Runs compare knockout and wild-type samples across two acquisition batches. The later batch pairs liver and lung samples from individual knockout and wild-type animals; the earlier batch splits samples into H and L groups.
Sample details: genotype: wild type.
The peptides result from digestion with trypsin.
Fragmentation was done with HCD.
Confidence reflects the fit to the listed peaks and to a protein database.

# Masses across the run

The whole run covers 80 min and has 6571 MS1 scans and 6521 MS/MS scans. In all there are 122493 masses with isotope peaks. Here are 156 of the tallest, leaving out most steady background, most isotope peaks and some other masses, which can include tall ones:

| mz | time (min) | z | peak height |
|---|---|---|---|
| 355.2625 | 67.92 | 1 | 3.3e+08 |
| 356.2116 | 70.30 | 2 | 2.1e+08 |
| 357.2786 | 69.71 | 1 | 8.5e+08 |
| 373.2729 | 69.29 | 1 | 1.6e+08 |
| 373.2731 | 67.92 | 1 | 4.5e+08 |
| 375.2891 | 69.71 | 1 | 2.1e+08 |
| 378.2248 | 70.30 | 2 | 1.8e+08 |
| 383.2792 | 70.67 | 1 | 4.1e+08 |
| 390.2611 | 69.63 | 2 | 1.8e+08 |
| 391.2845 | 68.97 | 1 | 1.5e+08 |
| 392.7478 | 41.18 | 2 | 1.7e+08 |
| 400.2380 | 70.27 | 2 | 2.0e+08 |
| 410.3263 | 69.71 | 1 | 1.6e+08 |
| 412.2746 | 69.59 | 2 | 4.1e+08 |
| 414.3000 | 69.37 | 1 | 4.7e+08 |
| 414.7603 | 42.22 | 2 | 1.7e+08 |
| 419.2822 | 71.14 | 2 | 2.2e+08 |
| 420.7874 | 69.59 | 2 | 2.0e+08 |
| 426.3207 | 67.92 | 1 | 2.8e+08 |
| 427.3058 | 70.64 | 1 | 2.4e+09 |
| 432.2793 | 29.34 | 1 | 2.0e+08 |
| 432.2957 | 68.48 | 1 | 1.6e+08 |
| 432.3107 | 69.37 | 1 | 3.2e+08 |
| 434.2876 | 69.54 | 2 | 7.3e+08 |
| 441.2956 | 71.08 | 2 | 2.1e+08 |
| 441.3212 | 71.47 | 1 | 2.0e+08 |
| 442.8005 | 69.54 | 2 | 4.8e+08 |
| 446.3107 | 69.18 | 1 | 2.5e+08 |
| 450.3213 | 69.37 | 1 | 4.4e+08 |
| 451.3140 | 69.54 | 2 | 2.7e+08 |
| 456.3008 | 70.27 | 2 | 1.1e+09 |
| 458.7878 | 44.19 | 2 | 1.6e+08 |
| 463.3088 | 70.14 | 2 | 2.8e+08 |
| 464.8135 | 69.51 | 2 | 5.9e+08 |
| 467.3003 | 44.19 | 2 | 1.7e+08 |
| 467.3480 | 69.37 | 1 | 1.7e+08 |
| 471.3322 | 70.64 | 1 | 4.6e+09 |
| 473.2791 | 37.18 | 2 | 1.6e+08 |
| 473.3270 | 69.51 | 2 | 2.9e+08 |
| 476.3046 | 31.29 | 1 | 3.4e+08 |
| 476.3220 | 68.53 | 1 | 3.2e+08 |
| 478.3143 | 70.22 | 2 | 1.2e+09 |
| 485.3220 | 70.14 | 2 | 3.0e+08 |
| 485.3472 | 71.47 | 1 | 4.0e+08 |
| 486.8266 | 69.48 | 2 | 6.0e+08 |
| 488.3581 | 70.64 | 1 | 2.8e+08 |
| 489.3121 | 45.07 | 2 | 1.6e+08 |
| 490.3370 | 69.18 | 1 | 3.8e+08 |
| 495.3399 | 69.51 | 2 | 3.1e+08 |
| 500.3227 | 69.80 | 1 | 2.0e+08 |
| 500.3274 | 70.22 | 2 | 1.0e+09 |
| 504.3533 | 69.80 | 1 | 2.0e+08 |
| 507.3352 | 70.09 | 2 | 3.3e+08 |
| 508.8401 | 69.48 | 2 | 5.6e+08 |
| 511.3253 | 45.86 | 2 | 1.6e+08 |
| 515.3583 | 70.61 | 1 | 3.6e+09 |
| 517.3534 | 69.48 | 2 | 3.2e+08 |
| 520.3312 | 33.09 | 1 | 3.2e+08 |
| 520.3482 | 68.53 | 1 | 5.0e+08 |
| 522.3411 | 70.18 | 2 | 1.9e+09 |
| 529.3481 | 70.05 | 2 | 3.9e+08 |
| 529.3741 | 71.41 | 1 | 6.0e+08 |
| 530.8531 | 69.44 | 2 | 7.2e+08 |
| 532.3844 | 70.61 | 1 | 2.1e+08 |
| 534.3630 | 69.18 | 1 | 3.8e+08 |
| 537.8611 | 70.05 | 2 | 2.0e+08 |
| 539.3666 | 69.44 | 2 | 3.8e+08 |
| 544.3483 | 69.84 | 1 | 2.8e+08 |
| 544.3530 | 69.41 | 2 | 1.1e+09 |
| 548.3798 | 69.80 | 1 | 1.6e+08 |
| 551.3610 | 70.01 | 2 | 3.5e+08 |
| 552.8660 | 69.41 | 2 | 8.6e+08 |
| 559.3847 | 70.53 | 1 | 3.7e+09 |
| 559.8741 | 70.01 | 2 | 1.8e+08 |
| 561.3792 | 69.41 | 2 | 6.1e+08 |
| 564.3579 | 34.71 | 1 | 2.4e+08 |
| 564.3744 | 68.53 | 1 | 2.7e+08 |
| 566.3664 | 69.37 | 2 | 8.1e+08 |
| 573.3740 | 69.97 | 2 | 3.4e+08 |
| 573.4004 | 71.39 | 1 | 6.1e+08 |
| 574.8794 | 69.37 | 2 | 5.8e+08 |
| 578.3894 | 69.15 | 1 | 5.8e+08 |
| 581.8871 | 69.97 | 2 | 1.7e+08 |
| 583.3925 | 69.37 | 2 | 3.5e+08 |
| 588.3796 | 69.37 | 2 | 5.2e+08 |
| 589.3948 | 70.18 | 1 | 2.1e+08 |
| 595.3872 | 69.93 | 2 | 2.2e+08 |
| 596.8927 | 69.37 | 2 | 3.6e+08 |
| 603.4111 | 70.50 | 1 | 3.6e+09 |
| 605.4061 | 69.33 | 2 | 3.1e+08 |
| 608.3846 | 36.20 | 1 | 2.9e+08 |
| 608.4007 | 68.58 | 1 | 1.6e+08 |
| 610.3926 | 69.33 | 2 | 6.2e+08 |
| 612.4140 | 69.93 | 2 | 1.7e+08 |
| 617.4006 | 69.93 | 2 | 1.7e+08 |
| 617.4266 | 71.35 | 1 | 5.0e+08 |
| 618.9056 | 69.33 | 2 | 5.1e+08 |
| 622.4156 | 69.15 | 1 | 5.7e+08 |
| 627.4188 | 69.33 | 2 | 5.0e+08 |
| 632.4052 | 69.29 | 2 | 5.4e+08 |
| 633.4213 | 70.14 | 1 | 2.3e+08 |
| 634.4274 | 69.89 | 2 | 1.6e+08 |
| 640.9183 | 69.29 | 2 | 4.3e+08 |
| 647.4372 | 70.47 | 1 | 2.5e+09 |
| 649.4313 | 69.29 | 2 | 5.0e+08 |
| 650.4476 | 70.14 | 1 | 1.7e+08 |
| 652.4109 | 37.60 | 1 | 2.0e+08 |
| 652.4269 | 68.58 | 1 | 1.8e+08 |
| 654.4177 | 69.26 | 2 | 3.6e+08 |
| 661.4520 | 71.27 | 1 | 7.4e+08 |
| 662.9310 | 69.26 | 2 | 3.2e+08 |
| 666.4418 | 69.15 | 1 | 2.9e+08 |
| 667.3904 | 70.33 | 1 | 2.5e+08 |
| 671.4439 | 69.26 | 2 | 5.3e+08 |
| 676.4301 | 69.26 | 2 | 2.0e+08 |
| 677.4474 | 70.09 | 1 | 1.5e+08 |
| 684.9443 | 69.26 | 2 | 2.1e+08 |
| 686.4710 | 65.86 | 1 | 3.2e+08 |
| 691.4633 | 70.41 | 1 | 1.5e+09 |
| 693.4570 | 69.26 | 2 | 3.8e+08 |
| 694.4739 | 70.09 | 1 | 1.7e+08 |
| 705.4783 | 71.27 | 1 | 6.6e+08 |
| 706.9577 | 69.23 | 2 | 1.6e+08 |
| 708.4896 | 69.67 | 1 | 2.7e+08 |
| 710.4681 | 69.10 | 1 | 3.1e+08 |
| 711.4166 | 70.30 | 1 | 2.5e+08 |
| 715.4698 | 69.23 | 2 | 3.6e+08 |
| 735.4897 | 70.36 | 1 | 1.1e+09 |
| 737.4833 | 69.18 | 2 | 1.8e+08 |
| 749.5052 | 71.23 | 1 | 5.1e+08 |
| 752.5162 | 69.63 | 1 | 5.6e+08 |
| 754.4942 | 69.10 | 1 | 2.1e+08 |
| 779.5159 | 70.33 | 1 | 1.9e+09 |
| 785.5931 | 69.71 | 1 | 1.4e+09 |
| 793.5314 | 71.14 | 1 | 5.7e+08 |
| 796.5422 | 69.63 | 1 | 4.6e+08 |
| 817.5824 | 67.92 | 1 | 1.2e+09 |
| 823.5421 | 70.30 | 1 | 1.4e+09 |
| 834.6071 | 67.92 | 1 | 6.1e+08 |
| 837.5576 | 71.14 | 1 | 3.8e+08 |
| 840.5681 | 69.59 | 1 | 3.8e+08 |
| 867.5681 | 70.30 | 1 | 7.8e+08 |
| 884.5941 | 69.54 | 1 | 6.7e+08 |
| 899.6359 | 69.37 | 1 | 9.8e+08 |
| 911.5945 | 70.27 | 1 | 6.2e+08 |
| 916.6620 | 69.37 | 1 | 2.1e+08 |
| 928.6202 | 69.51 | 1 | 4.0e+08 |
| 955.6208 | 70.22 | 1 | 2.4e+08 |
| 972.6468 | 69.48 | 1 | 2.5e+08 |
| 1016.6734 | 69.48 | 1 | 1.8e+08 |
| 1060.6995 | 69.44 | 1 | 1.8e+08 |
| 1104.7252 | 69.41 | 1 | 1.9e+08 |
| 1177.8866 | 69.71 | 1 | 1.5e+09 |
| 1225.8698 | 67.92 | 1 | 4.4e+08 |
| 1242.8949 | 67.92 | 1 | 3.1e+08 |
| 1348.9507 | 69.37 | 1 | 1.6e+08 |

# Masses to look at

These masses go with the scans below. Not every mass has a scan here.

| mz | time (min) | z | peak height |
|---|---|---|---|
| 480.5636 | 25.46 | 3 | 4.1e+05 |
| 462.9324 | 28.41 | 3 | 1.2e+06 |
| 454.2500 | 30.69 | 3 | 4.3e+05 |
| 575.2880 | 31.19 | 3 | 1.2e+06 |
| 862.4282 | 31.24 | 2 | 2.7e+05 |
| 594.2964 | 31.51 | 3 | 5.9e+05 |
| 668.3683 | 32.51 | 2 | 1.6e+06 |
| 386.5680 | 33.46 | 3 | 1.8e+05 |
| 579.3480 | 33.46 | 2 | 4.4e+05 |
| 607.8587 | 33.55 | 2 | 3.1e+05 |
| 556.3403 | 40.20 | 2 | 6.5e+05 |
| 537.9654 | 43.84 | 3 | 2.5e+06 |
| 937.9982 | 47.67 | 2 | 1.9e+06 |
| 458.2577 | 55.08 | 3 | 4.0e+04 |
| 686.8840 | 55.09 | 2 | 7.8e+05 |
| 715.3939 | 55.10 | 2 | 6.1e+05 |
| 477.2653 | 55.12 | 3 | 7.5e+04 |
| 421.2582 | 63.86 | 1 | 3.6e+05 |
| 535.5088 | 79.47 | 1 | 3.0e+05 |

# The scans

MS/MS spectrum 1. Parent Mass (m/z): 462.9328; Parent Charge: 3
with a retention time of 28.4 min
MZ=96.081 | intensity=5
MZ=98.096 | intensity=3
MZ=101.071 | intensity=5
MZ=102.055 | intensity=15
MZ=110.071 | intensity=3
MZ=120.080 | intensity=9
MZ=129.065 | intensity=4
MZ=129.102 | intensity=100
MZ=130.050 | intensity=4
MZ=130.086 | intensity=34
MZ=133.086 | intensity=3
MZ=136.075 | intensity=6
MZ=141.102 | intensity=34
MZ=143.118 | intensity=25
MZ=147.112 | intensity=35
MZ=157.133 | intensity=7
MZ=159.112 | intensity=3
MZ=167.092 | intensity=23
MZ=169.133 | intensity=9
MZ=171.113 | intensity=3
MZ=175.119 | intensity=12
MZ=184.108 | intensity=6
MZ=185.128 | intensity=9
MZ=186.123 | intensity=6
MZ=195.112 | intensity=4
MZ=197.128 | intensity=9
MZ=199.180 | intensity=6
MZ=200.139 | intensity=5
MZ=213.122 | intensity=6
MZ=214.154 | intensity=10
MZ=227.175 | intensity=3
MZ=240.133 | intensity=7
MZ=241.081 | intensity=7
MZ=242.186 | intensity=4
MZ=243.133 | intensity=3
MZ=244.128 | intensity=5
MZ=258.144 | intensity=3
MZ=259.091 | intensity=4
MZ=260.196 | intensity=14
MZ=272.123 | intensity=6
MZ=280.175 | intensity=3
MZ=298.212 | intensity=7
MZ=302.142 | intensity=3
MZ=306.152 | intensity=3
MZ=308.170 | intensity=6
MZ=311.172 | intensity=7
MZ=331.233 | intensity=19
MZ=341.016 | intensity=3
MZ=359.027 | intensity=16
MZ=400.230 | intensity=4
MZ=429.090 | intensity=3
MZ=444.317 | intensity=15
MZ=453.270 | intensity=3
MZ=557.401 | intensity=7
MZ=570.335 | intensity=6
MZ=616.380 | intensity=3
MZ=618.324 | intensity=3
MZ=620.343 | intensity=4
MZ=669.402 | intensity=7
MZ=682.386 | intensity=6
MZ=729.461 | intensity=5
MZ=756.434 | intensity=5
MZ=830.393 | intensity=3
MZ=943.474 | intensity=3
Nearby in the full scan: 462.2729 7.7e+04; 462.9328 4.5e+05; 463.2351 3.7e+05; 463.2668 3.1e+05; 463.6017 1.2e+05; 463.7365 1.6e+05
Annotation:
| m/z | ion |
|---|---|
| 147.112 | y1 +K |
| 260.196 | y2 +L |
| 331.233 | y3 +A |
| 444.317 | y4 +I |
| 557.401 | y5 +L |
| 186.123 | b1 +(+57.02)-K |
| 830.393 | b6 |
| 943.474 | b7 +L |
| 129.102 | y1-H2O |
| 130.086 | y1-NH3 |
| 242.186 | y2-H2O |
| 298.212 | int(LIA) |
| 102.055 | imm(E) |
Best hit: (+57.02)-KKEEEELIALK
Estimated probability: 60%

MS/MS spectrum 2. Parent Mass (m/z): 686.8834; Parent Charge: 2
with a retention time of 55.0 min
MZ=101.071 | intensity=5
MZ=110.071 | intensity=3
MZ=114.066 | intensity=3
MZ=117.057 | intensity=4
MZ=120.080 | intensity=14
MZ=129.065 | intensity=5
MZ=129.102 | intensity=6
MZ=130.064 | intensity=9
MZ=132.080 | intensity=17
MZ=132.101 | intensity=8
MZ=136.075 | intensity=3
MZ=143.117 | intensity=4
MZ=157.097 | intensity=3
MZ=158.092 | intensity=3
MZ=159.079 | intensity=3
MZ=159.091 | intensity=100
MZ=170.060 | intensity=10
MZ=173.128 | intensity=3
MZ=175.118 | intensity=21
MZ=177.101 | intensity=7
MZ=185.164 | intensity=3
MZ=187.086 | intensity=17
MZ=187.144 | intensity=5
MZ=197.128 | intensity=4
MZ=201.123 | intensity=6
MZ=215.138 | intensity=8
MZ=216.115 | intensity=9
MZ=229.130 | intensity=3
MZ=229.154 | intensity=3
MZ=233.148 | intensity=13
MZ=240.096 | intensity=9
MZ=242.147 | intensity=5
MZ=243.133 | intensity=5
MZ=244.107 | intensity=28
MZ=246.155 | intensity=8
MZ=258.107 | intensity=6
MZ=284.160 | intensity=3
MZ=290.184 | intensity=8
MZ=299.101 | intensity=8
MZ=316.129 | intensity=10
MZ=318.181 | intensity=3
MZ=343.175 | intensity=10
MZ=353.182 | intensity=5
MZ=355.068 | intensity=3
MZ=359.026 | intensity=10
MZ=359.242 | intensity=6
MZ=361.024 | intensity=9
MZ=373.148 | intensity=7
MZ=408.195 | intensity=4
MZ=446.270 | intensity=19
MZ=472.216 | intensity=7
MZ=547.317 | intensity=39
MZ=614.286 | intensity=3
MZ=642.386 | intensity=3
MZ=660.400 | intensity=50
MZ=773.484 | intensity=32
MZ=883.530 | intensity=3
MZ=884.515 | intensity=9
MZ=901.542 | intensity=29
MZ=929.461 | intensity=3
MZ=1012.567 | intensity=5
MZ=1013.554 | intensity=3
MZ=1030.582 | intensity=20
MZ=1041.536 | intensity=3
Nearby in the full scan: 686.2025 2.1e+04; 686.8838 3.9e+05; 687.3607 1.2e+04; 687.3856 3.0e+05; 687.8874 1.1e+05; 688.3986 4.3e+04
Annotation:
| m/z | ion |
|---|---|
| 175.118 | y1 +R |
| 246.155 | y2 +A |
| 359.242 | y3 +I |
| 446.270 | y4 +S |
| 547.317 | y5 +T |
| 660.400 | y6 +L |
| 773.484 | y7 +L |
| 901.542 | y8 +Q |
| 1030.582 | y9 +E |
| 157.097 | b2 +VG |
| 343.175 | b3 +W |
| 472.216 | b4 +E |
| 158.092 | y1-NH3 |
| 229.130 | y2-NH3 |
| 642.386 | y6-H2O |
| 883.530 | y8-H2O |
| 884.515 | y8-NH3 |
| 1012.567 | y9-H2O |
| 1013.554 | y9-NH3 |
| 129.102 | a2 |
| 173.128 | int(SI-CO) |
| 187.144 | int(LT-CO) |
| 197.128 | int(LT-H2O) |
| 201.123 | int(SI) |
| 215.138 | int(LT) |
| 240.096 | int(EQ-H2O) |
| 242.147 | int(QL) |
| 244.107 | int(GW) |
| 258.107 | int(EQ) |
| 316.129 | int(WE) |
| 373.148 | int(GWE) |
| 101.071 | imm(Q) |
| 159.091 | imm(W) |
Best hit: VGWEQLLTSIAR
Estimated probability: 99%

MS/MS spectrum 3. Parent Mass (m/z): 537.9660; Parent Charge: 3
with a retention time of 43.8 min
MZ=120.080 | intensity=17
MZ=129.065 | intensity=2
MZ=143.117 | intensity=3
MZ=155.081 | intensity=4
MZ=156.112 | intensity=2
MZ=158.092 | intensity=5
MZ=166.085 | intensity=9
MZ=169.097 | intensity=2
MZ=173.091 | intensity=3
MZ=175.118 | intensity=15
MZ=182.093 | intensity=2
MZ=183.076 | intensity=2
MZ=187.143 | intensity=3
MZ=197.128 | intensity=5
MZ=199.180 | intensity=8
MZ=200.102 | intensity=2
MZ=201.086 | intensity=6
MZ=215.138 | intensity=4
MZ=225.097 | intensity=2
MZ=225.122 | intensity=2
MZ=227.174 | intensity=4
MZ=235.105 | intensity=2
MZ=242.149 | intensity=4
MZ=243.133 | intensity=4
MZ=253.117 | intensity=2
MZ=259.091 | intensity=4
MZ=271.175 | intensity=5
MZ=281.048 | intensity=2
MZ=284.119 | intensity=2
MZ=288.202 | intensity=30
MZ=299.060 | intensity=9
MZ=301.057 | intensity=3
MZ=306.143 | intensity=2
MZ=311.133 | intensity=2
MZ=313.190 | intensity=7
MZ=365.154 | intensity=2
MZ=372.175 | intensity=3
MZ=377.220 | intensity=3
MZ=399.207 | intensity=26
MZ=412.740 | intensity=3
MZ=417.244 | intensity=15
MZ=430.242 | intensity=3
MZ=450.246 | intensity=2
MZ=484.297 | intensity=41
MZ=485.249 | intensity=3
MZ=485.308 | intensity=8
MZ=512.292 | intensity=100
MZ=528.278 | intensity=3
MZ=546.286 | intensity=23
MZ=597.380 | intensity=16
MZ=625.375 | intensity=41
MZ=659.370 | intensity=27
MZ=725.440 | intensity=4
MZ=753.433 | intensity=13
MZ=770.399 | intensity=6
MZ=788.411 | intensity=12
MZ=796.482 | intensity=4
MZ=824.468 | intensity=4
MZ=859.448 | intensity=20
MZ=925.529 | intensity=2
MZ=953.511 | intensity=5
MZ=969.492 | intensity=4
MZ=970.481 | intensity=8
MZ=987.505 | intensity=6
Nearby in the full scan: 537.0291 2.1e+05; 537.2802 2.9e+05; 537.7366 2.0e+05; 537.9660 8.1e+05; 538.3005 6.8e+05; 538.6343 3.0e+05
Annotation:
| m/z | ion |
|---|---|
| 175.118 | y1 +R |
| 288.202 | y2 +L |
| 417.244 | y3 +E |
| 546.286 | y4 +E |
| 659.370 | y5 +I |
| 788.411 | y6 +E |
| 859.448 | y7 +A |
| 987.505 | y8 +Q |
| 399.207 | b3 +(+57.02)-RAN |
| 512.292 | b4 +L |
| 625.375 | b5 +L |
| 313.190 | b5++ |
| 753.433 | b6 +Q |
| 377.220 | b6++ |
| 824.468 | b7 +A |
| 412.740 | b7++ |
| 953.511 | b8 +E |
| 158.092 | y1-NH3 |
| 271.175 | y2-NH3 |
| 528.278 | y4-H2O |
| 770.399 | y6-H2O |
| 969.492 | y8-H2O |
| 970.481 | y8-NH3 |
| 485.249 | y8-H2O++ |
| 484.297 | a4 |
| 597.380 | a5 |
| 725.440 | a6 |
| 173.091 | int(AE-CO) |
| 183.076 | int(AE-H2O) |
| 199.180 | int(LL-CO) |
| 200.102 | int(QA) |
| 201.086 | int(AE) |
| 215.138 | int(EI-CO) |
| 225.122 | int(EI-H2O) |
| 227.174 | int(LL) |
| 242.149 | int(LQ) |
| 243.133 | int(EI) |
| 259.091 | int(EE) |
| 372.175 | int(EIE) |
Best hit: (+57.02)-RANLLQAEIEELR
Estimated probability: 70%

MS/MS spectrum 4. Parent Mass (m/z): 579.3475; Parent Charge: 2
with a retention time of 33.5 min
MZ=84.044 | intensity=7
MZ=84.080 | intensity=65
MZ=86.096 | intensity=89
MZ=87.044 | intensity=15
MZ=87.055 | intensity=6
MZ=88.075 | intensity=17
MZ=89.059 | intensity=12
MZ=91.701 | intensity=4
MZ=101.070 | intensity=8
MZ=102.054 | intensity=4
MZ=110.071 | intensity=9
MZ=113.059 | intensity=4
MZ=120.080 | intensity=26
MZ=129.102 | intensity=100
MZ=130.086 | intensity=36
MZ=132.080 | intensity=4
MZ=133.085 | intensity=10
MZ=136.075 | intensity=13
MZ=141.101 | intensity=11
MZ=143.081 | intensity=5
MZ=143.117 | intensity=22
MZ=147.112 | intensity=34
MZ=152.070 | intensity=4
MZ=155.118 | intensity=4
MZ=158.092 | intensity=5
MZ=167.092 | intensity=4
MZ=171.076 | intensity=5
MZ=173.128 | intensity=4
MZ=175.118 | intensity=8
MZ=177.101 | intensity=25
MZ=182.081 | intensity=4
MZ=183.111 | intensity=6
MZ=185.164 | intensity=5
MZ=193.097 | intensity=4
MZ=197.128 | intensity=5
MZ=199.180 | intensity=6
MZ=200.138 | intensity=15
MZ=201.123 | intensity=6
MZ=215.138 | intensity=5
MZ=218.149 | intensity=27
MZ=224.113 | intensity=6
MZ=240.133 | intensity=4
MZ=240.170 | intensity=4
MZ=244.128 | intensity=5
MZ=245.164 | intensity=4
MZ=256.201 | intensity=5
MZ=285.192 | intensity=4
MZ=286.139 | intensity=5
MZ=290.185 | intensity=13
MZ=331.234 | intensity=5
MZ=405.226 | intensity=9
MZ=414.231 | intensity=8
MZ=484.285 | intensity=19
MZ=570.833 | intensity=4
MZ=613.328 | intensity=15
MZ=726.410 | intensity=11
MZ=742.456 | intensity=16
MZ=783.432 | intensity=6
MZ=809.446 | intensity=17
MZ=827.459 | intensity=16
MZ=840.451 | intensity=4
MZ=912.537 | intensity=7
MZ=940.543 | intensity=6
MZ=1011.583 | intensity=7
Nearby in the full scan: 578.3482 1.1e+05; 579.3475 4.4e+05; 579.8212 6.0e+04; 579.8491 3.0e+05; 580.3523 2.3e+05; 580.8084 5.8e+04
Annotation:
| m/z | ion |
|---|---|
| 147.112 | y1 +K |
| 218.149 | y2 +A |
| 331.234 | y3 +L |
| 484.285 | b4 |
| 613.328 | b5 +E |
| 726.410 | b6 +L |
| 827.459 | b7 +T |
| 414.231 | b7++ |
| 940.543 | b8 +L |
| 1011.583 | b9 +A |
| 129.102 | y1-H2O |
| 130.086 | y1-NH3 |
| 200.138 | y2-H2O |
| 201.123 | y2-NH3 |
| 809.446 | b7-H2O |
| 405.226 | b7-H2O++ |
| 570.833 | parent-NH3++ |
| 84.044 | imm(E-H2O) |
| 84.080 | imm(K-NH3) |
| 86.096 | imm(L/I) |
| 102.054 | imm(E) |
Best hit: RVLDELTLAK
Estimated probability: 99%

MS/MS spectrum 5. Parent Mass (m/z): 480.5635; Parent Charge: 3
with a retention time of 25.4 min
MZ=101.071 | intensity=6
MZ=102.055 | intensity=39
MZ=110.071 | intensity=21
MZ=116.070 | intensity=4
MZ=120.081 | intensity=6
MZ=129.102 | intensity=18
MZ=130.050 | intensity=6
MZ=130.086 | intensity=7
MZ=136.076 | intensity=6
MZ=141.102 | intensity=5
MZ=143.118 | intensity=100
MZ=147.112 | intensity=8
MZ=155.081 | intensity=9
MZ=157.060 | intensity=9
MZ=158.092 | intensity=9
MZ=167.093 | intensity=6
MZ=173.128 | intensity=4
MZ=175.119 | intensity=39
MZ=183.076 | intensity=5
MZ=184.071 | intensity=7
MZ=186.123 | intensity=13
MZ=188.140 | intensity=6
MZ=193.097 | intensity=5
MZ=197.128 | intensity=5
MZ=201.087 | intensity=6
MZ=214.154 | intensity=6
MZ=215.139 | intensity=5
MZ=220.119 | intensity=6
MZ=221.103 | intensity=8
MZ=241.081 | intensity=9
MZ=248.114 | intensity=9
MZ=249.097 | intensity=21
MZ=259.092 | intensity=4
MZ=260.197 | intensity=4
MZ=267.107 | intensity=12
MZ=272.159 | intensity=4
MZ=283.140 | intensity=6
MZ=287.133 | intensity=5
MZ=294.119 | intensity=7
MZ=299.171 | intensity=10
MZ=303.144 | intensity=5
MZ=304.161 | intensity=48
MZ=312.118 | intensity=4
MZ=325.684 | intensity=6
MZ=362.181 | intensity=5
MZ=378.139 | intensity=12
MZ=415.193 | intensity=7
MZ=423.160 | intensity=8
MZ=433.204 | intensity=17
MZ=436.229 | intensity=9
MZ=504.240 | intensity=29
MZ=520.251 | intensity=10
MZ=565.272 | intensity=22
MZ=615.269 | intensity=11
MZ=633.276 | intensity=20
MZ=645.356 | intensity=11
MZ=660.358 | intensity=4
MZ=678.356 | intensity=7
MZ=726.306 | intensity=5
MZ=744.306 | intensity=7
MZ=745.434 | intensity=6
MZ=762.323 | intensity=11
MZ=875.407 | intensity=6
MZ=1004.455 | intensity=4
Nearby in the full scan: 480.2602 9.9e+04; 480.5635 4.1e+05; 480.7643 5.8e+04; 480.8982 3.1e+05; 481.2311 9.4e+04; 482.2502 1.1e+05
Annotation:
| m/z | ion |
|---|---|
| 175.119 | y1 +R |
| 304.161 | y2 +E |
| 433.204 | y3 +E |
| 504.240 | y4 +A |
| 762.323 | y6 +EE |
| 875.407 | y7 +L |
| 1004.455 | y8 +E |
| 299.171 | b2 +(+57.02)-IQ |
| 436.229 | b3 +H |
| 565.272 | b4 +E |
| 283.140 | b4++ |
| 678.356 | b5 +L |
| 158.092 | y1-NH3 |
| 287.133 | y2-NH3 |
| 415.193 | y3-H2O |
| 615.269 | y5-H2O |
| 143.118 | a1 |
| 183.076 | int(EA-H2O) |
| 201.087 | int(EA) |
| 241.081 | int(EE-H2O) |
| 249.097 | int(HE-H2O) |
| 259.092 | int(EE) |
| 267.107 | int(HE) |
| 101.071 | imm(Q) |
| 102.055 | imm(E) |
| 110.071 | imm(H) |
Best hit: (+57.02)-IQHELEEAEER
Estimated probability: 35%
Runners-up: (+57.02)-LQHELEEAEER (35%)
The I/L forms fit the peaks equally well.

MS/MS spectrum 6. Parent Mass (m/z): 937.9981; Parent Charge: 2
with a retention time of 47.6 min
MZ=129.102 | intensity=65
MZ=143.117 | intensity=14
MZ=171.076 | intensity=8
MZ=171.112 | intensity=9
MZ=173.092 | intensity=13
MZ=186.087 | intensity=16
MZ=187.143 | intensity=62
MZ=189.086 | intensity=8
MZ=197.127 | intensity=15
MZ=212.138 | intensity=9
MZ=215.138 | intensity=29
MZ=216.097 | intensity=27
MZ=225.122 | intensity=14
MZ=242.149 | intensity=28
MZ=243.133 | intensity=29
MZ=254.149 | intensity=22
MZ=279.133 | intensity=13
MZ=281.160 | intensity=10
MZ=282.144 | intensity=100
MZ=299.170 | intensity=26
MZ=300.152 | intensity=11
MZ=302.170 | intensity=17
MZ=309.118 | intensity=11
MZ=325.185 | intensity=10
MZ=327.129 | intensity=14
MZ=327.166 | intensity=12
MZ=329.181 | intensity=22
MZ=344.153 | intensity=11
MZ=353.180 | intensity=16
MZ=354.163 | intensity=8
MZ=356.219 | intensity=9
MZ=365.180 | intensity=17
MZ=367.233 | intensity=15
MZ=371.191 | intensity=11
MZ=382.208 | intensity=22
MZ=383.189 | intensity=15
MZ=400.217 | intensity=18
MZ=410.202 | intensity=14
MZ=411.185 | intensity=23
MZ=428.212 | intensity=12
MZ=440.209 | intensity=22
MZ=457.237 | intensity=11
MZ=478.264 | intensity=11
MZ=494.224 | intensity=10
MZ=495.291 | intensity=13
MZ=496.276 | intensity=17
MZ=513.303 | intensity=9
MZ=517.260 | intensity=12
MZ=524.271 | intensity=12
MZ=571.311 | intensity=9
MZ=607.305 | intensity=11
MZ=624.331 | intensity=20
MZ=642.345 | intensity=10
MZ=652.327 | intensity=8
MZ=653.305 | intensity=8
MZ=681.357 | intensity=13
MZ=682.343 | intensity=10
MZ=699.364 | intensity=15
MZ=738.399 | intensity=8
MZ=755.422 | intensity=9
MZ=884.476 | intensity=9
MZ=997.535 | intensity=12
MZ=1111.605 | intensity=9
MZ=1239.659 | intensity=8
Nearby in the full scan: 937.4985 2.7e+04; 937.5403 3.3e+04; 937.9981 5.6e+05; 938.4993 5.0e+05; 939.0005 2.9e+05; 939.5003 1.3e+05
Annotation: none
Best hit: none found

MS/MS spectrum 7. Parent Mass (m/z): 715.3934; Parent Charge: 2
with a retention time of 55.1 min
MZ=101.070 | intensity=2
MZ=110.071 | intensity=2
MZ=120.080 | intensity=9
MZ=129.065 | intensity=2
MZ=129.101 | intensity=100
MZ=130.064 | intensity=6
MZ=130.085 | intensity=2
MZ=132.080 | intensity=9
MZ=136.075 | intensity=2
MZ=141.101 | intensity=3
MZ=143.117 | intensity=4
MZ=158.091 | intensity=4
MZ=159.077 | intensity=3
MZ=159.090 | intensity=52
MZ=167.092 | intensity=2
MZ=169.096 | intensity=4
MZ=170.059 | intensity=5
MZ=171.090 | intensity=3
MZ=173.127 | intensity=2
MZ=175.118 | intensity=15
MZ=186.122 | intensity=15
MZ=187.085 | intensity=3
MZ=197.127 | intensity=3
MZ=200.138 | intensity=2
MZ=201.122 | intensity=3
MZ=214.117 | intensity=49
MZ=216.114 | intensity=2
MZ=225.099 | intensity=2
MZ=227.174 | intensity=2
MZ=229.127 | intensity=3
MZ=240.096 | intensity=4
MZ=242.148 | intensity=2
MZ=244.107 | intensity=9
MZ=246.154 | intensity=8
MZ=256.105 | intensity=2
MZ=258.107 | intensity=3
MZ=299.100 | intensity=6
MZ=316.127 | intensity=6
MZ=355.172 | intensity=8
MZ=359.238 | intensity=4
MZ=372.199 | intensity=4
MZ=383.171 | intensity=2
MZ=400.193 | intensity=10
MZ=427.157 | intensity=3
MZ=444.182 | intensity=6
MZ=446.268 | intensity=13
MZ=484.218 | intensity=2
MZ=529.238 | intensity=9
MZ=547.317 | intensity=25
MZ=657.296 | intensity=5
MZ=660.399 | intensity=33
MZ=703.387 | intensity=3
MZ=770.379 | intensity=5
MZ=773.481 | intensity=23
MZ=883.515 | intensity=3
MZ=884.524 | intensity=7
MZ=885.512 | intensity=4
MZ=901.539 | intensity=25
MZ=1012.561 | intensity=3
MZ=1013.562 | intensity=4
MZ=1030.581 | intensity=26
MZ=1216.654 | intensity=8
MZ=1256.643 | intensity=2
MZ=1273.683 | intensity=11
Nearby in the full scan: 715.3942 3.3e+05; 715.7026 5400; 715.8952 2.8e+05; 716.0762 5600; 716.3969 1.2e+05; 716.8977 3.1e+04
Compared with scan 2, this peptide measures about 57.02 Da heavier. Shared peaks include that scan's y2, y3, y4, y5, y6, y7, y8 and y9. Moved by the same mass: that scan's b2 to 214.117, b3 to 400.193, b4 to 529.238.
Annotation:
| m/z | ion |
|---|---|
| 175.118 | y1 +R |
| 246.154 | y2 +A |
| 359.238 | y3 +I |
| 446.268 | y4 +S |
| 547.317 | y5 +T |
| 660.399 | y6 +L |
| 773.481 | y7 +L |
| 901.539 | y8 +Q |
| 1030.581 | y9 +E |
| 1216.654 | y10 +W |
| 1273.683 | y11 +G |
| 214.117 | b2 +(+57.02)-VG |
| 400.193 | b3 +W |
| 529.238 | b4 +E |
| 657.296 | b5 +Q |
| 770.379 | b6 +L |
| 158.091 | y1-NH3 |
| 229.127 | y2-NH3 |
| 884.524 | y8-NH3 |
| 1012.561 | y9-H2O |
| 1013.562 | y9-NH3 |
| 1256.643 | y11-NH3 |
| 129.101 | a1 |
| 186.122 | a2 |
| 372.199 | a3 |
| 173.127 | int(SI-CO) |
| 201.122 | int(SI) |
| 227.174 | int(LL) |
| 240.096 | int(EQ-H2O) |
| 242.148 | int(QL) |
| 244.107 | int(GW) |
| 258.107 | int(EQ) |
| 316.127 | int(WE) |
| 444.182 | int(WEQ) |
| 101.070 | imm(Q) |
| 159.090 | imm(W) |
Best hit: (+57.02)-VGWEQLLTSIAR
Estimated probability: 85%

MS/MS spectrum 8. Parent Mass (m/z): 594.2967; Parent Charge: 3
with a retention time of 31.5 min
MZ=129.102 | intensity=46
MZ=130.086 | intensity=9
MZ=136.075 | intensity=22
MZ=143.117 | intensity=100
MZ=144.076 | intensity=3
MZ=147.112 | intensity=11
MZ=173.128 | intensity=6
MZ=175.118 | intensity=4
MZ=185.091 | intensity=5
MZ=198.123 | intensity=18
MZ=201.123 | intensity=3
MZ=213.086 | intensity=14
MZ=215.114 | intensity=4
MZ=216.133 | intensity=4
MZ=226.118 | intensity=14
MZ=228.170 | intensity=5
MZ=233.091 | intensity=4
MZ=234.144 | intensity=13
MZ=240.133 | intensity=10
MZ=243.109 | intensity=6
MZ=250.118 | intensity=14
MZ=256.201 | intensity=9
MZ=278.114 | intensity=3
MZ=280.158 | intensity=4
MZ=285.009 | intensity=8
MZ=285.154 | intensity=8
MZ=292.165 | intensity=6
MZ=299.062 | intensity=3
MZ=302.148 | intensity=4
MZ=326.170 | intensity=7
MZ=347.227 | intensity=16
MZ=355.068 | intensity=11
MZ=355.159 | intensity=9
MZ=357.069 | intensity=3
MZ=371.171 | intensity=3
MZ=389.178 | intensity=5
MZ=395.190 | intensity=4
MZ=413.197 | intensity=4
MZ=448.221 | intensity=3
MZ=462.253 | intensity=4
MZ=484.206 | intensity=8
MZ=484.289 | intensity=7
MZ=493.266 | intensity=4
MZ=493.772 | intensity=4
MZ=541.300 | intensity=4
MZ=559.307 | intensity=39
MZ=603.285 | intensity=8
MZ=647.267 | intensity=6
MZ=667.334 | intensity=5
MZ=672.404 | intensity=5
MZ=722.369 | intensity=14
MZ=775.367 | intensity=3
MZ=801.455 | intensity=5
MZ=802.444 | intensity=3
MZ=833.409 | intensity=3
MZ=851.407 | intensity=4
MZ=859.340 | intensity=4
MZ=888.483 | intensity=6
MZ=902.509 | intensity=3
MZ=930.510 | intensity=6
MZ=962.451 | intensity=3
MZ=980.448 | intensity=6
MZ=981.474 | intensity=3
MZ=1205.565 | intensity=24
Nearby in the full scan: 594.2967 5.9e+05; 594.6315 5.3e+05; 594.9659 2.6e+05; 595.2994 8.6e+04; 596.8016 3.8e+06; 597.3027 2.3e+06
Annotation:
| m/z | ion |
|---|---|
| 147.112 | y1 +K |
| 234.144 | y2 +S |
| 347.227 | y3 +L |
| 462.253 | y4 +D |
| 559.307 | y5 +P |
| 280.158 | y5++ |
| 722.369 | y6 +Y |
| 851.407 | y7 +E |
| 980.448 | y8 +E |
| 1205.565 | y10 +PQ |
| 603.285 | y10++ |
| 667.334 | y11++ +K |
| 285.154 | b2 +(+57.02)-LN |
| 448.221 | b3 +Y |
| 129.102 | y1-H2O |
| 130.086 | y1-NH3 |
| 216.133 | y2-H2O |
| 541.300 | y5-H2O |
| 833.409 | y7-H2O |
| 962.451 | y8-H2O |
| 143.117 | a1 |
| 173.128 | int(LS-CO) |
| 185.091 | int(PD-CO) |
| 198.123 | int(PQ-CO) |
| 201.123 | int(LS) |
| 213.086 | int(PD) |
| 226.118 | int(PQ) |
| 250.118 | int(NY-CO) |
| 278.114 | int(NY) |
| 292.165 | int(YK) |
| 326.170 | int(PDL) |
| 355.159 | int(PQE) |
| 647.267 | int(PQEEY) |
| 136.075 | imm(Y) |
Best hit: (+57.02)-LNYKPQEEYPDLSK
Estimated probability: 75%

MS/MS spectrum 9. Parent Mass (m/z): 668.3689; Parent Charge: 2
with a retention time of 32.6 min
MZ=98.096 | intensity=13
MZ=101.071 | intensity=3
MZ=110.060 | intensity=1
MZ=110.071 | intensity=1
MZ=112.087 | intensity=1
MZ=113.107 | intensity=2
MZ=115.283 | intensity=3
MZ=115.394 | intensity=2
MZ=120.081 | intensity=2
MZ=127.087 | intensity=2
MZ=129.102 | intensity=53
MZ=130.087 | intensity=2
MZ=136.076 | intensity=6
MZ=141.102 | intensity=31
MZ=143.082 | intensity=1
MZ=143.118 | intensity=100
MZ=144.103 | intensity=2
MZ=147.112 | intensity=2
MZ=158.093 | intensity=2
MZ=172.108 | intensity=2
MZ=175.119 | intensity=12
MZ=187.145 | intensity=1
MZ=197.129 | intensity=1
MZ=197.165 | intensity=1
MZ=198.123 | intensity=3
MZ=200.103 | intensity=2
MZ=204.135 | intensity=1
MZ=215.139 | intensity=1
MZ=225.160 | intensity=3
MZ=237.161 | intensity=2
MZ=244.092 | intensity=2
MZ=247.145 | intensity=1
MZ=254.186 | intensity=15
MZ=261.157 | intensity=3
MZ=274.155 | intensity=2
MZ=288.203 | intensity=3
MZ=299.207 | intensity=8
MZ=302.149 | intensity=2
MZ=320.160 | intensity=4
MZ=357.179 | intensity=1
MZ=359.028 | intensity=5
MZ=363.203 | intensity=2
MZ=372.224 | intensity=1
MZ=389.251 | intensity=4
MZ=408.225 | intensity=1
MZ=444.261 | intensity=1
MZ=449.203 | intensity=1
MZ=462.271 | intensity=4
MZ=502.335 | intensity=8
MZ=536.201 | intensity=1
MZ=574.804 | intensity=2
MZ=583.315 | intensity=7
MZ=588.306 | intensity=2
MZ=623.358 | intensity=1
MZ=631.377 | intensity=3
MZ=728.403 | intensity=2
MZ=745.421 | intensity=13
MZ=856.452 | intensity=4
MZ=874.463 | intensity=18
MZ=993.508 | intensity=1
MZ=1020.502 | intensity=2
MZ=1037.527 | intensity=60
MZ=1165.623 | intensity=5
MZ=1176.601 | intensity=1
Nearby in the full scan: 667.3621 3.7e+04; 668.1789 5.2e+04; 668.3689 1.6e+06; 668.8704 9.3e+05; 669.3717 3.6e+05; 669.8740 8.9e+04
Annotation:
| m/z | ion |
|---|---|
| 175.119 | y1 +R |
| 288.203 | y2 +L |
| 389.251 | y3 +T |
| 502.335 | y4 +L |
| 631.377 | y5 +E |
| 745.421 | y6 +N |
| 874.463 | y7 +E |
| 1037.527 | y8 +Y |
| 1165.623 | y9 +K |
| 583.315 | y9++ |
| 299.207 | b2 +(+57.02)-LK |
| 462.271 | b3 +Y |
| 158.093 | y1-NH3 |
| 372.224 | y3-NH3 |
| 856.452 | y7-H2O |
| 1020.502 | y8-NH3 |
| 574.804 | y9-NH3++ |
| 444.261 | b3-H2O |
| 143.118 | a1 |
| 187.145 | int(LT-CO) |
| 197.129 | int(LT-H2O) |
| 215.139 | int(LT) |
| 244.092 | int(EN) |
| 357.179 | int(NEL) |
| 536.201 | int(YENE) |
| 112.087 | imm(R-NH3) |
| 136.076 | imm(Y) |
Best hit: (+57.02)-LKYENELTLR
Estimated probability: 90%

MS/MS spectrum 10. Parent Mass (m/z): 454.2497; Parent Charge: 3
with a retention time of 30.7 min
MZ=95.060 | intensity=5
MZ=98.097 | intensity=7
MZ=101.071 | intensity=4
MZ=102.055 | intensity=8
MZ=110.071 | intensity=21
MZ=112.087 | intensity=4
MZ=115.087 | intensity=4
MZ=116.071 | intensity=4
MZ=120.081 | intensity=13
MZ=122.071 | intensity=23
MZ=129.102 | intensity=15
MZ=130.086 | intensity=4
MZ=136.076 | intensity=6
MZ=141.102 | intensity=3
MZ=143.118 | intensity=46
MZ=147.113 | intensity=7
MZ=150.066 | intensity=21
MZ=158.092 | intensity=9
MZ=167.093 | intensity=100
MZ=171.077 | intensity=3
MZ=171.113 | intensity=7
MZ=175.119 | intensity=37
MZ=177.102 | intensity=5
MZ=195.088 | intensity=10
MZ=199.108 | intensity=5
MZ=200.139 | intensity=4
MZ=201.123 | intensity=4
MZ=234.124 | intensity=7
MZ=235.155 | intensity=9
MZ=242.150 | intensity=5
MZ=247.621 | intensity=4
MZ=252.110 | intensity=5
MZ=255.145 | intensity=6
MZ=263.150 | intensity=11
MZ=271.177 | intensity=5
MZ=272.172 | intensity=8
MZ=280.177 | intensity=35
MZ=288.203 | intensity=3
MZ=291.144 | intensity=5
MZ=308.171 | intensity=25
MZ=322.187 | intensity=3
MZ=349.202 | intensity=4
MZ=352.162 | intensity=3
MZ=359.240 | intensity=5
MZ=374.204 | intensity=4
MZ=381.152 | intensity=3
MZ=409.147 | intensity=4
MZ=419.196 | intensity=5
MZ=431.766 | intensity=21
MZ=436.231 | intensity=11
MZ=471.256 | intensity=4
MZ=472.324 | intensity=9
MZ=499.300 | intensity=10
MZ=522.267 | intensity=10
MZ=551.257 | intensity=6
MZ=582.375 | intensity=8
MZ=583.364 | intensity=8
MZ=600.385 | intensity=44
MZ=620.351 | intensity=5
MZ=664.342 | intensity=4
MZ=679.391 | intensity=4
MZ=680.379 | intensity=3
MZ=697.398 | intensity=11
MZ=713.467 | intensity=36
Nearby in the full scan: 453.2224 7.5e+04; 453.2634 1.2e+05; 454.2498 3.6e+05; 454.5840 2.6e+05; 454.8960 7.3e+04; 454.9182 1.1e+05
Annotation:
| m/z | ion |
|---|---|
| 175.119 | y1 +R |
| 272.172 | y2 +P |
| 499.300 | y4 +NL |
| 697.398 | y6 +PT |
| 349.202 | y6++ |
| 171.113 | b1 +(+57.02)-L |
| 247.621 | b4++ +EGH |
| 551.257 | b5 +G |
| 664.342 | b6 +L |
| 158.092 | y1-NH3 |
| 255.145 | y2-NH3 |
| 679.391 | y6-H2O |
| 680.379 | y6-NH3 |
| 143.118 | a1 |
| 252.110 | int(GHG) |
| 308.171 | int(HGL) |
| 381.152 | int(EGHG) |
| 102.055 | imm(E) |
| 110.071 | imm(H) |
| 112.087 | imm(R-NH3) |
Best hit: (+57.02)-LEGHGLPTNLPR
Estimated probability: 70%
Runners-up: LEGH(+57.02)GLPTNLPR (5%)
Positional isomers that this scan does not fully resolve.

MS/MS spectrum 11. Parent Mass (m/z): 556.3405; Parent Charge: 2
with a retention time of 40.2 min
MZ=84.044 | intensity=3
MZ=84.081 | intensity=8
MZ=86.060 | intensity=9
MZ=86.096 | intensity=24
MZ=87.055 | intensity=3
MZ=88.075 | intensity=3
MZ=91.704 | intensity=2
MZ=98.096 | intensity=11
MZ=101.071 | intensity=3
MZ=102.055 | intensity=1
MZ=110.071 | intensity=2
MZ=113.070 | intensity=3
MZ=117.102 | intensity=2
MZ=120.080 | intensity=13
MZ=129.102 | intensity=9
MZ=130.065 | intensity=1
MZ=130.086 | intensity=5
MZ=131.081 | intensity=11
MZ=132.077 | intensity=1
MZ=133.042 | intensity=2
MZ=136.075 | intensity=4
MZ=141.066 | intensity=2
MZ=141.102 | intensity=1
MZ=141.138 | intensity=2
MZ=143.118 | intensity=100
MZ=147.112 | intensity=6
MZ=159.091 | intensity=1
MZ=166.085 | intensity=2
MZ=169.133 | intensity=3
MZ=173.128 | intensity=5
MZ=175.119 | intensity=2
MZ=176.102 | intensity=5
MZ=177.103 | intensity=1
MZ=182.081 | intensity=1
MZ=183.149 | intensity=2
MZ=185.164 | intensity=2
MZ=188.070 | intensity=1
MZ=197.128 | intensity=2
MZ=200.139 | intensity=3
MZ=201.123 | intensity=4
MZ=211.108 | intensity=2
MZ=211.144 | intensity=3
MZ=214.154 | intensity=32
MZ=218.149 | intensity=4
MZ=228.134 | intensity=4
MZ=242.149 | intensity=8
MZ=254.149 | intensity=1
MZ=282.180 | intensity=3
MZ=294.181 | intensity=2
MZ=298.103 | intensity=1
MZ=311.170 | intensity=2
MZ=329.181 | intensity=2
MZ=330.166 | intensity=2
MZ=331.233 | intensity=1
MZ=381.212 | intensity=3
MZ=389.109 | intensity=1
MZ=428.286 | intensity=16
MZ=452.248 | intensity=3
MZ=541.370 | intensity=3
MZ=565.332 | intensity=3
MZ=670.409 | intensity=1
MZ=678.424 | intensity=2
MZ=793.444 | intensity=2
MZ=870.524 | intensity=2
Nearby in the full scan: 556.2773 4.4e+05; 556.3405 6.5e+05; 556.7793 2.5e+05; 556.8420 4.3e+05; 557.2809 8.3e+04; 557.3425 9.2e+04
Annotation:
| m/z | ion |
|---|---|
| 147.112 | y1 +K |
| 218.149 | y2 +A |
| 331.233 | y3 +L |
| 428.286 | y4 +P |
| 541.370 | y5 +I |
| 670.409 | y6 +E |
| 870.524 | y8 +SL |
| 242.149 | b2 +(+57.02)-IA |
| 329.181 | b3 +S |
| 129.102 | y1-H2O |
| 130.086 | y1-NH3 |
| 200.139 | y2-H2O |
| 201.123 | y2-NH3 |
| 311.170 | b3-H2O |
| 143.118 | a1 |
| 214.154 | a2 |
| 183.149 | int(IP-CO) |
| 211.144 | int(IP) |
| 282.180 | int(PLA) |
| 330.166 | int(SLE) |
| 84.044 | imm(E-H2O) |
| 84.081 | imm(K-NH3) |
| 86.096 | imm(L/I) |
| 102.055 | imm(E) |
Best hit: (+57.02)-IASLEIPLAK
Estimated probability: 75%

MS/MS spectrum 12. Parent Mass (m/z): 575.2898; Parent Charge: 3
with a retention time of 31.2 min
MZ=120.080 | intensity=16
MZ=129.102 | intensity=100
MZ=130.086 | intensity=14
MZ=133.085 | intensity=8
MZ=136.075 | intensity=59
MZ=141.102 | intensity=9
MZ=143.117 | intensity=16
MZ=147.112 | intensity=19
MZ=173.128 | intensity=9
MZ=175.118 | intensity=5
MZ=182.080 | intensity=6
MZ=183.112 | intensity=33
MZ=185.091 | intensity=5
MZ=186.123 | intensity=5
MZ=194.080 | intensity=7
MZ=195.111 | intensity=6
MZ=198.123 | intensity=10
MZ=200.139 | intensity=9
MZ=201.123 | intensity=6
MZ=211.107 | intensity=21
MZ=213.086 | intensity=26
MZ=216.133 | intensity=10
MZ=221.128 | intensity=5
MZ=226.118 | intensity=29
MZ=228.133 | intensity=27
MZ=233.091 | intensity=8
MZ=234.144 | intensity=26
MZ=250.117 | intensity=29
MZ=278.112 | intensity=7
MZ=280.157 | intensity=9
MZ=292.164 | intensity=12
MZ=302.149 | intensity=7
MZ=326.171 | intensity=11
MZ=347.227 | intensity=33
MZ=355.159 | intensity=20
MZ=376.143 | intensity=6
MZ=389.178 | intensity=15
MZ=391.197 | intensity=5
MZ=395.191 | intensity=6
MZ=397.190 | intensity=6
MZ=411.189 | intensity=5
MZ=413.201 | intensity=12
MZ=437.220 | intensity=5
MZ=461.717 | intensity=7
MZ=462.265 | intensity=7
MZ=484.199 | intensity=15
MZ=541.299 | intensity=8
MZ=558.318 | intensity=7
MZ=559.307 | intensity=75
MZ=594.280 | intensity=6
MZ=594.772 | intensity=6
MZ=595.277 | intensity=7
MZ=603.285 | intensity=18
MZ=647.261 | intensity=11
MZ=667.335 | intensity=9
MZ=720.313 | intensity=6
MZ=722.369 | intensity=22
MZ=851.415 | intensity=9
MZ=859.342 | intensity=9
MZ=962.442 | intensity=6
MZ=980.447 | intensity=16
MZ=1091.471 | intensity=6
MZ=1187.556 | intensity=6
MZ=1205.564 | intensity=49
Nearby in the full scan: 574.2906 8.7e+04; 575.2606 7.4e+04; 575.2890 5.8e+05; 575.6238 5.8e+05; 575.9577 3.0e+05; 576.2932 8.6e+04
Annotation:
| m/z | ion |
|---|---|
| 147.112 | y1 +K |
| 234.144 | y2 +S |
| 347.227 | y3 +L |
| 559.307 | y5 +PD |
| 280.157 | y5++ |
| 722.369 | y6 +Y |
| 851.415 | y7 +E |
| 980.447 | y8 +E |
| 1205.564 | y10 +PQ |
| 603.285 | y10++ |
| 667.335 | y11++ +K |
| 228.133 | b2 +LN |
| 391.197 | b3 +Y |
| 437.220 | b7++ |
| 129.102 | y1-H2O |
| 130.086 | y1-NH3 |
| 216.133 | y2-H2O |
| 541.299 | y5-H2O |
| 962.442 | y8-H2O |
| 1187.556 | y10-H2O |
| 594.280 | y10-H2O++ |
| 594.772 | y10-NH3++ |
| 211.107 | b2-NH3 |
| 200.139 | a2 |
| 173.128 | int(LS-CO) |
| 183.112 | int(LS-H2O) |
| 185.091 | int(PD-CO) |
| 198.123 | int(PQ-CO) |
| 201.123 | int(LS) |
| 213.086 | int(PD) |
| 226.118 | int(PQ) |
| 250.117 | int(NY-CO) |
| 278.112 | int(NY) |
| 292.164 | int(YK) |
| 326.171 | int(PDL) |
| 355.159 | int(PQE) |
| 413.201 | int(PDLS) |
| 484.199 | int(PQEE) |
| 647.261 | int(PQEEY) |
| 136.075 | imm(Y) |
| 595.277 | y10-NH3++ isotope |
Best hit: LNYKPQEEYPDLSK
Estimated probability: 99%

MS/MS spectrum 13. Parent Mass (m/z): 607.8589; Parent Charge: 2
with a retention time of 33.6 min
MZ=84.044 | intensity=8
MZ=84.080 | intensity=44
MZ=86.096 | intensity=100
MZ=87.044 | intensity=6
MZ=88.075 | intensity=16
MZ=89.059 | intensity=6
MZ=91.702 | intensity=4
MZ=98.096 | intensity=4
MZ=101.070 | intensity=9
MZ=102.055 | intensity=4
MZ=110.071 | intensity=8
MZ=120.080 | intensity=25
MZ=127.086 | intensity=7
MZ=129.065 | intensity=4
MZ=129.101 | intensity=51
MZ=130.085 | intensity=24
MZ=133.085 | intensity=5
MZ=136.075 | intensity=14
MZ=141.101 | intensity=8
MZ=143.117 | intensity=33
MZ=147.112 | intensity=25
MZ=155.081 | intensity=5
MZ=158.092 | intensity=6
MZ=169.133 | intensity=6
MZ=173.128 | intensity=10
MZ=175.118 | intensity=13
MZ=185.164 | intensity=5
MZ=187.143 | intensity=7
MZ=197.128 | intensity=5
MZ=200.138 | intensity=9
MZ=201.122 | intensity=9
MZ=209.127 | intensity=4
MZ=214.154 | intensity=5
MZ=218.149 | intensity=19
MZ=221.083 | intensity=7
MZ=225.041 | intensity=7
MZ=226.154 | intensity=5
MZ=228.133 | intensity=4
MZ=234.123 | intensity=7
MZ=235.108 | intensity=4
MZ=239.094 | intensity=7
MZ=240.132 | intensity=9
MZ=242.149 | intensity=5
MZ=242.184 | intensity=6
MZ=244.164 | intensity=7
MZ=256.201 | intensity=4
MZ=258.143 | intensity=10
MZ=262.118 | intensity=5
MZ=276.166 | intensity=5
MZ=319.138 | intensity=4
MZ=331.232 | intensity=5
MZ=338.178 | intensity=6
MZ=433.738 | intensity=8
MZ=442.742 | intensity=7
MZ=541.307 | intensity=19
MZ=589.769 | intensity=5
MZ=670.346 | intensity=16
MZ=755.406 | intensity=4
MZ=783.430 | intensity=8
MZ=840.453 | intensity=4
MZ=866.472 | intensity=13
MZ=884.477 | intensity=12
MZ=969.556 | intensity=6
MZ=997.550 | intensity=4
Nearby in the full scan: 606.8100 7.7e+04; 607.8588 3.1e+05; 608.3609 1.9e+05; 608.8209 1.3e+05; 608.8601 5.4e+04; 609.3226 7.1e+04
Relative to scan 4, the neutral mass is about 57.02 Da heavier. The peaks in common include scan 4's y1, y2 and y3. Moved by the same mass, divided by the ion's charge: scan 4's b4 to 541.307, b5 to 670.346, b6 to 783.430, b7 to 884.477, b7++ to 442.742.
Annotation:
| m/z | ion |
|---|---|
| 147.112 | y1 +K |
| 218.149 | y2 +A |
| 331.232 | y3 +L |
| 541.307 | b4 |
| 670.346 | b5 +E |
| 783.430 | b6 +L |
| 884.477 | b7 +T |
| 442.742 | b7++ |
| 129.101 | y1-H2O |
| 130.085 | y1-NH3 |
| 200.138 | y2-H2O |
| 201.122 | y2-NH3 |
| 866.472 | b7-H2O |
| 433.738 | b7-H2O++ |
| 84.044 | imm(E-H2O) |
| 84.080 | imm(K-NH3) |
| 86.096 | imm(L/I) |
| 102.055 | imm(E) |
Best hit: (+57.02)-RVLDELTLAK
Estimated probability: 55%
Runners-up: RVLD(+57.02)ELTLAK (10%)
Positional isomers that this scan does not fully resolve.

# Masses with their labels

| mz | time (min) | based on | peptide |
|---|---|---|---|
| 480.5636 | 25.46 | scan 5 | (+57.02)-IQHELEEAEER (only a guess) |
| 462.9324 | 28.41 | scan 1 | (+57.02)-KKEEEELIALK (uncertain) |
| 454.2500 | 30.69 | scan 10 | (+57.02)-LEGHGLPTNLPR (uncertain) |
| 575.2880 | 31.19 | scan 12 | LNYKPQEEYPDLSK |
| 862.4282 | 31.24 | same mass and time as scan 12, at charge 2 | LNYKPQEEYPDLSK |
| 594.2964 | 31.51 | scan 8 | (+57.02)-LNYKPQEEYPDLSK (uncertain) |
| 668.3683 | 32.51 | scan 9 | (+57.02)-LKYENELTLR |
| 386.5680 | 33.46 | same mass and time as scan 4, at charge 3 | RVLDELTLAK |
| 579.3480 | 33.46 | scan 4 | RVLDELTLAK |
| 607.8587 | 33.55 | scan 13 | (+57.02)-RVLDELTLAK (uncertain) |
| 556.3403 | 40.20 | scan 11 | (+57.02)-IASLEIPLAK (uncertain) |
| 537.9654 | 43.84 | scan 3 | (+57.02)-RANLLQAEIEELR (uncertain) |
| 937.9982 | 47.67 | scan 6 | unassigned |
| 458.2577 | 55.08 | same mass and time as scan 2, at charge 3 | VGWEQLLTSIAR |
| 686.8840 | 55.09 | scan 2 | VGWEQLLTSIAR |
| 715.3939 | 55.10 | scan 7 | (+57.02)-VGWEQLLTSIAR |
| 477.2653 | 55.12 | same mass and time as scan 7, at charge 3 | (+57.02)-VGWEQLLTSIAR |
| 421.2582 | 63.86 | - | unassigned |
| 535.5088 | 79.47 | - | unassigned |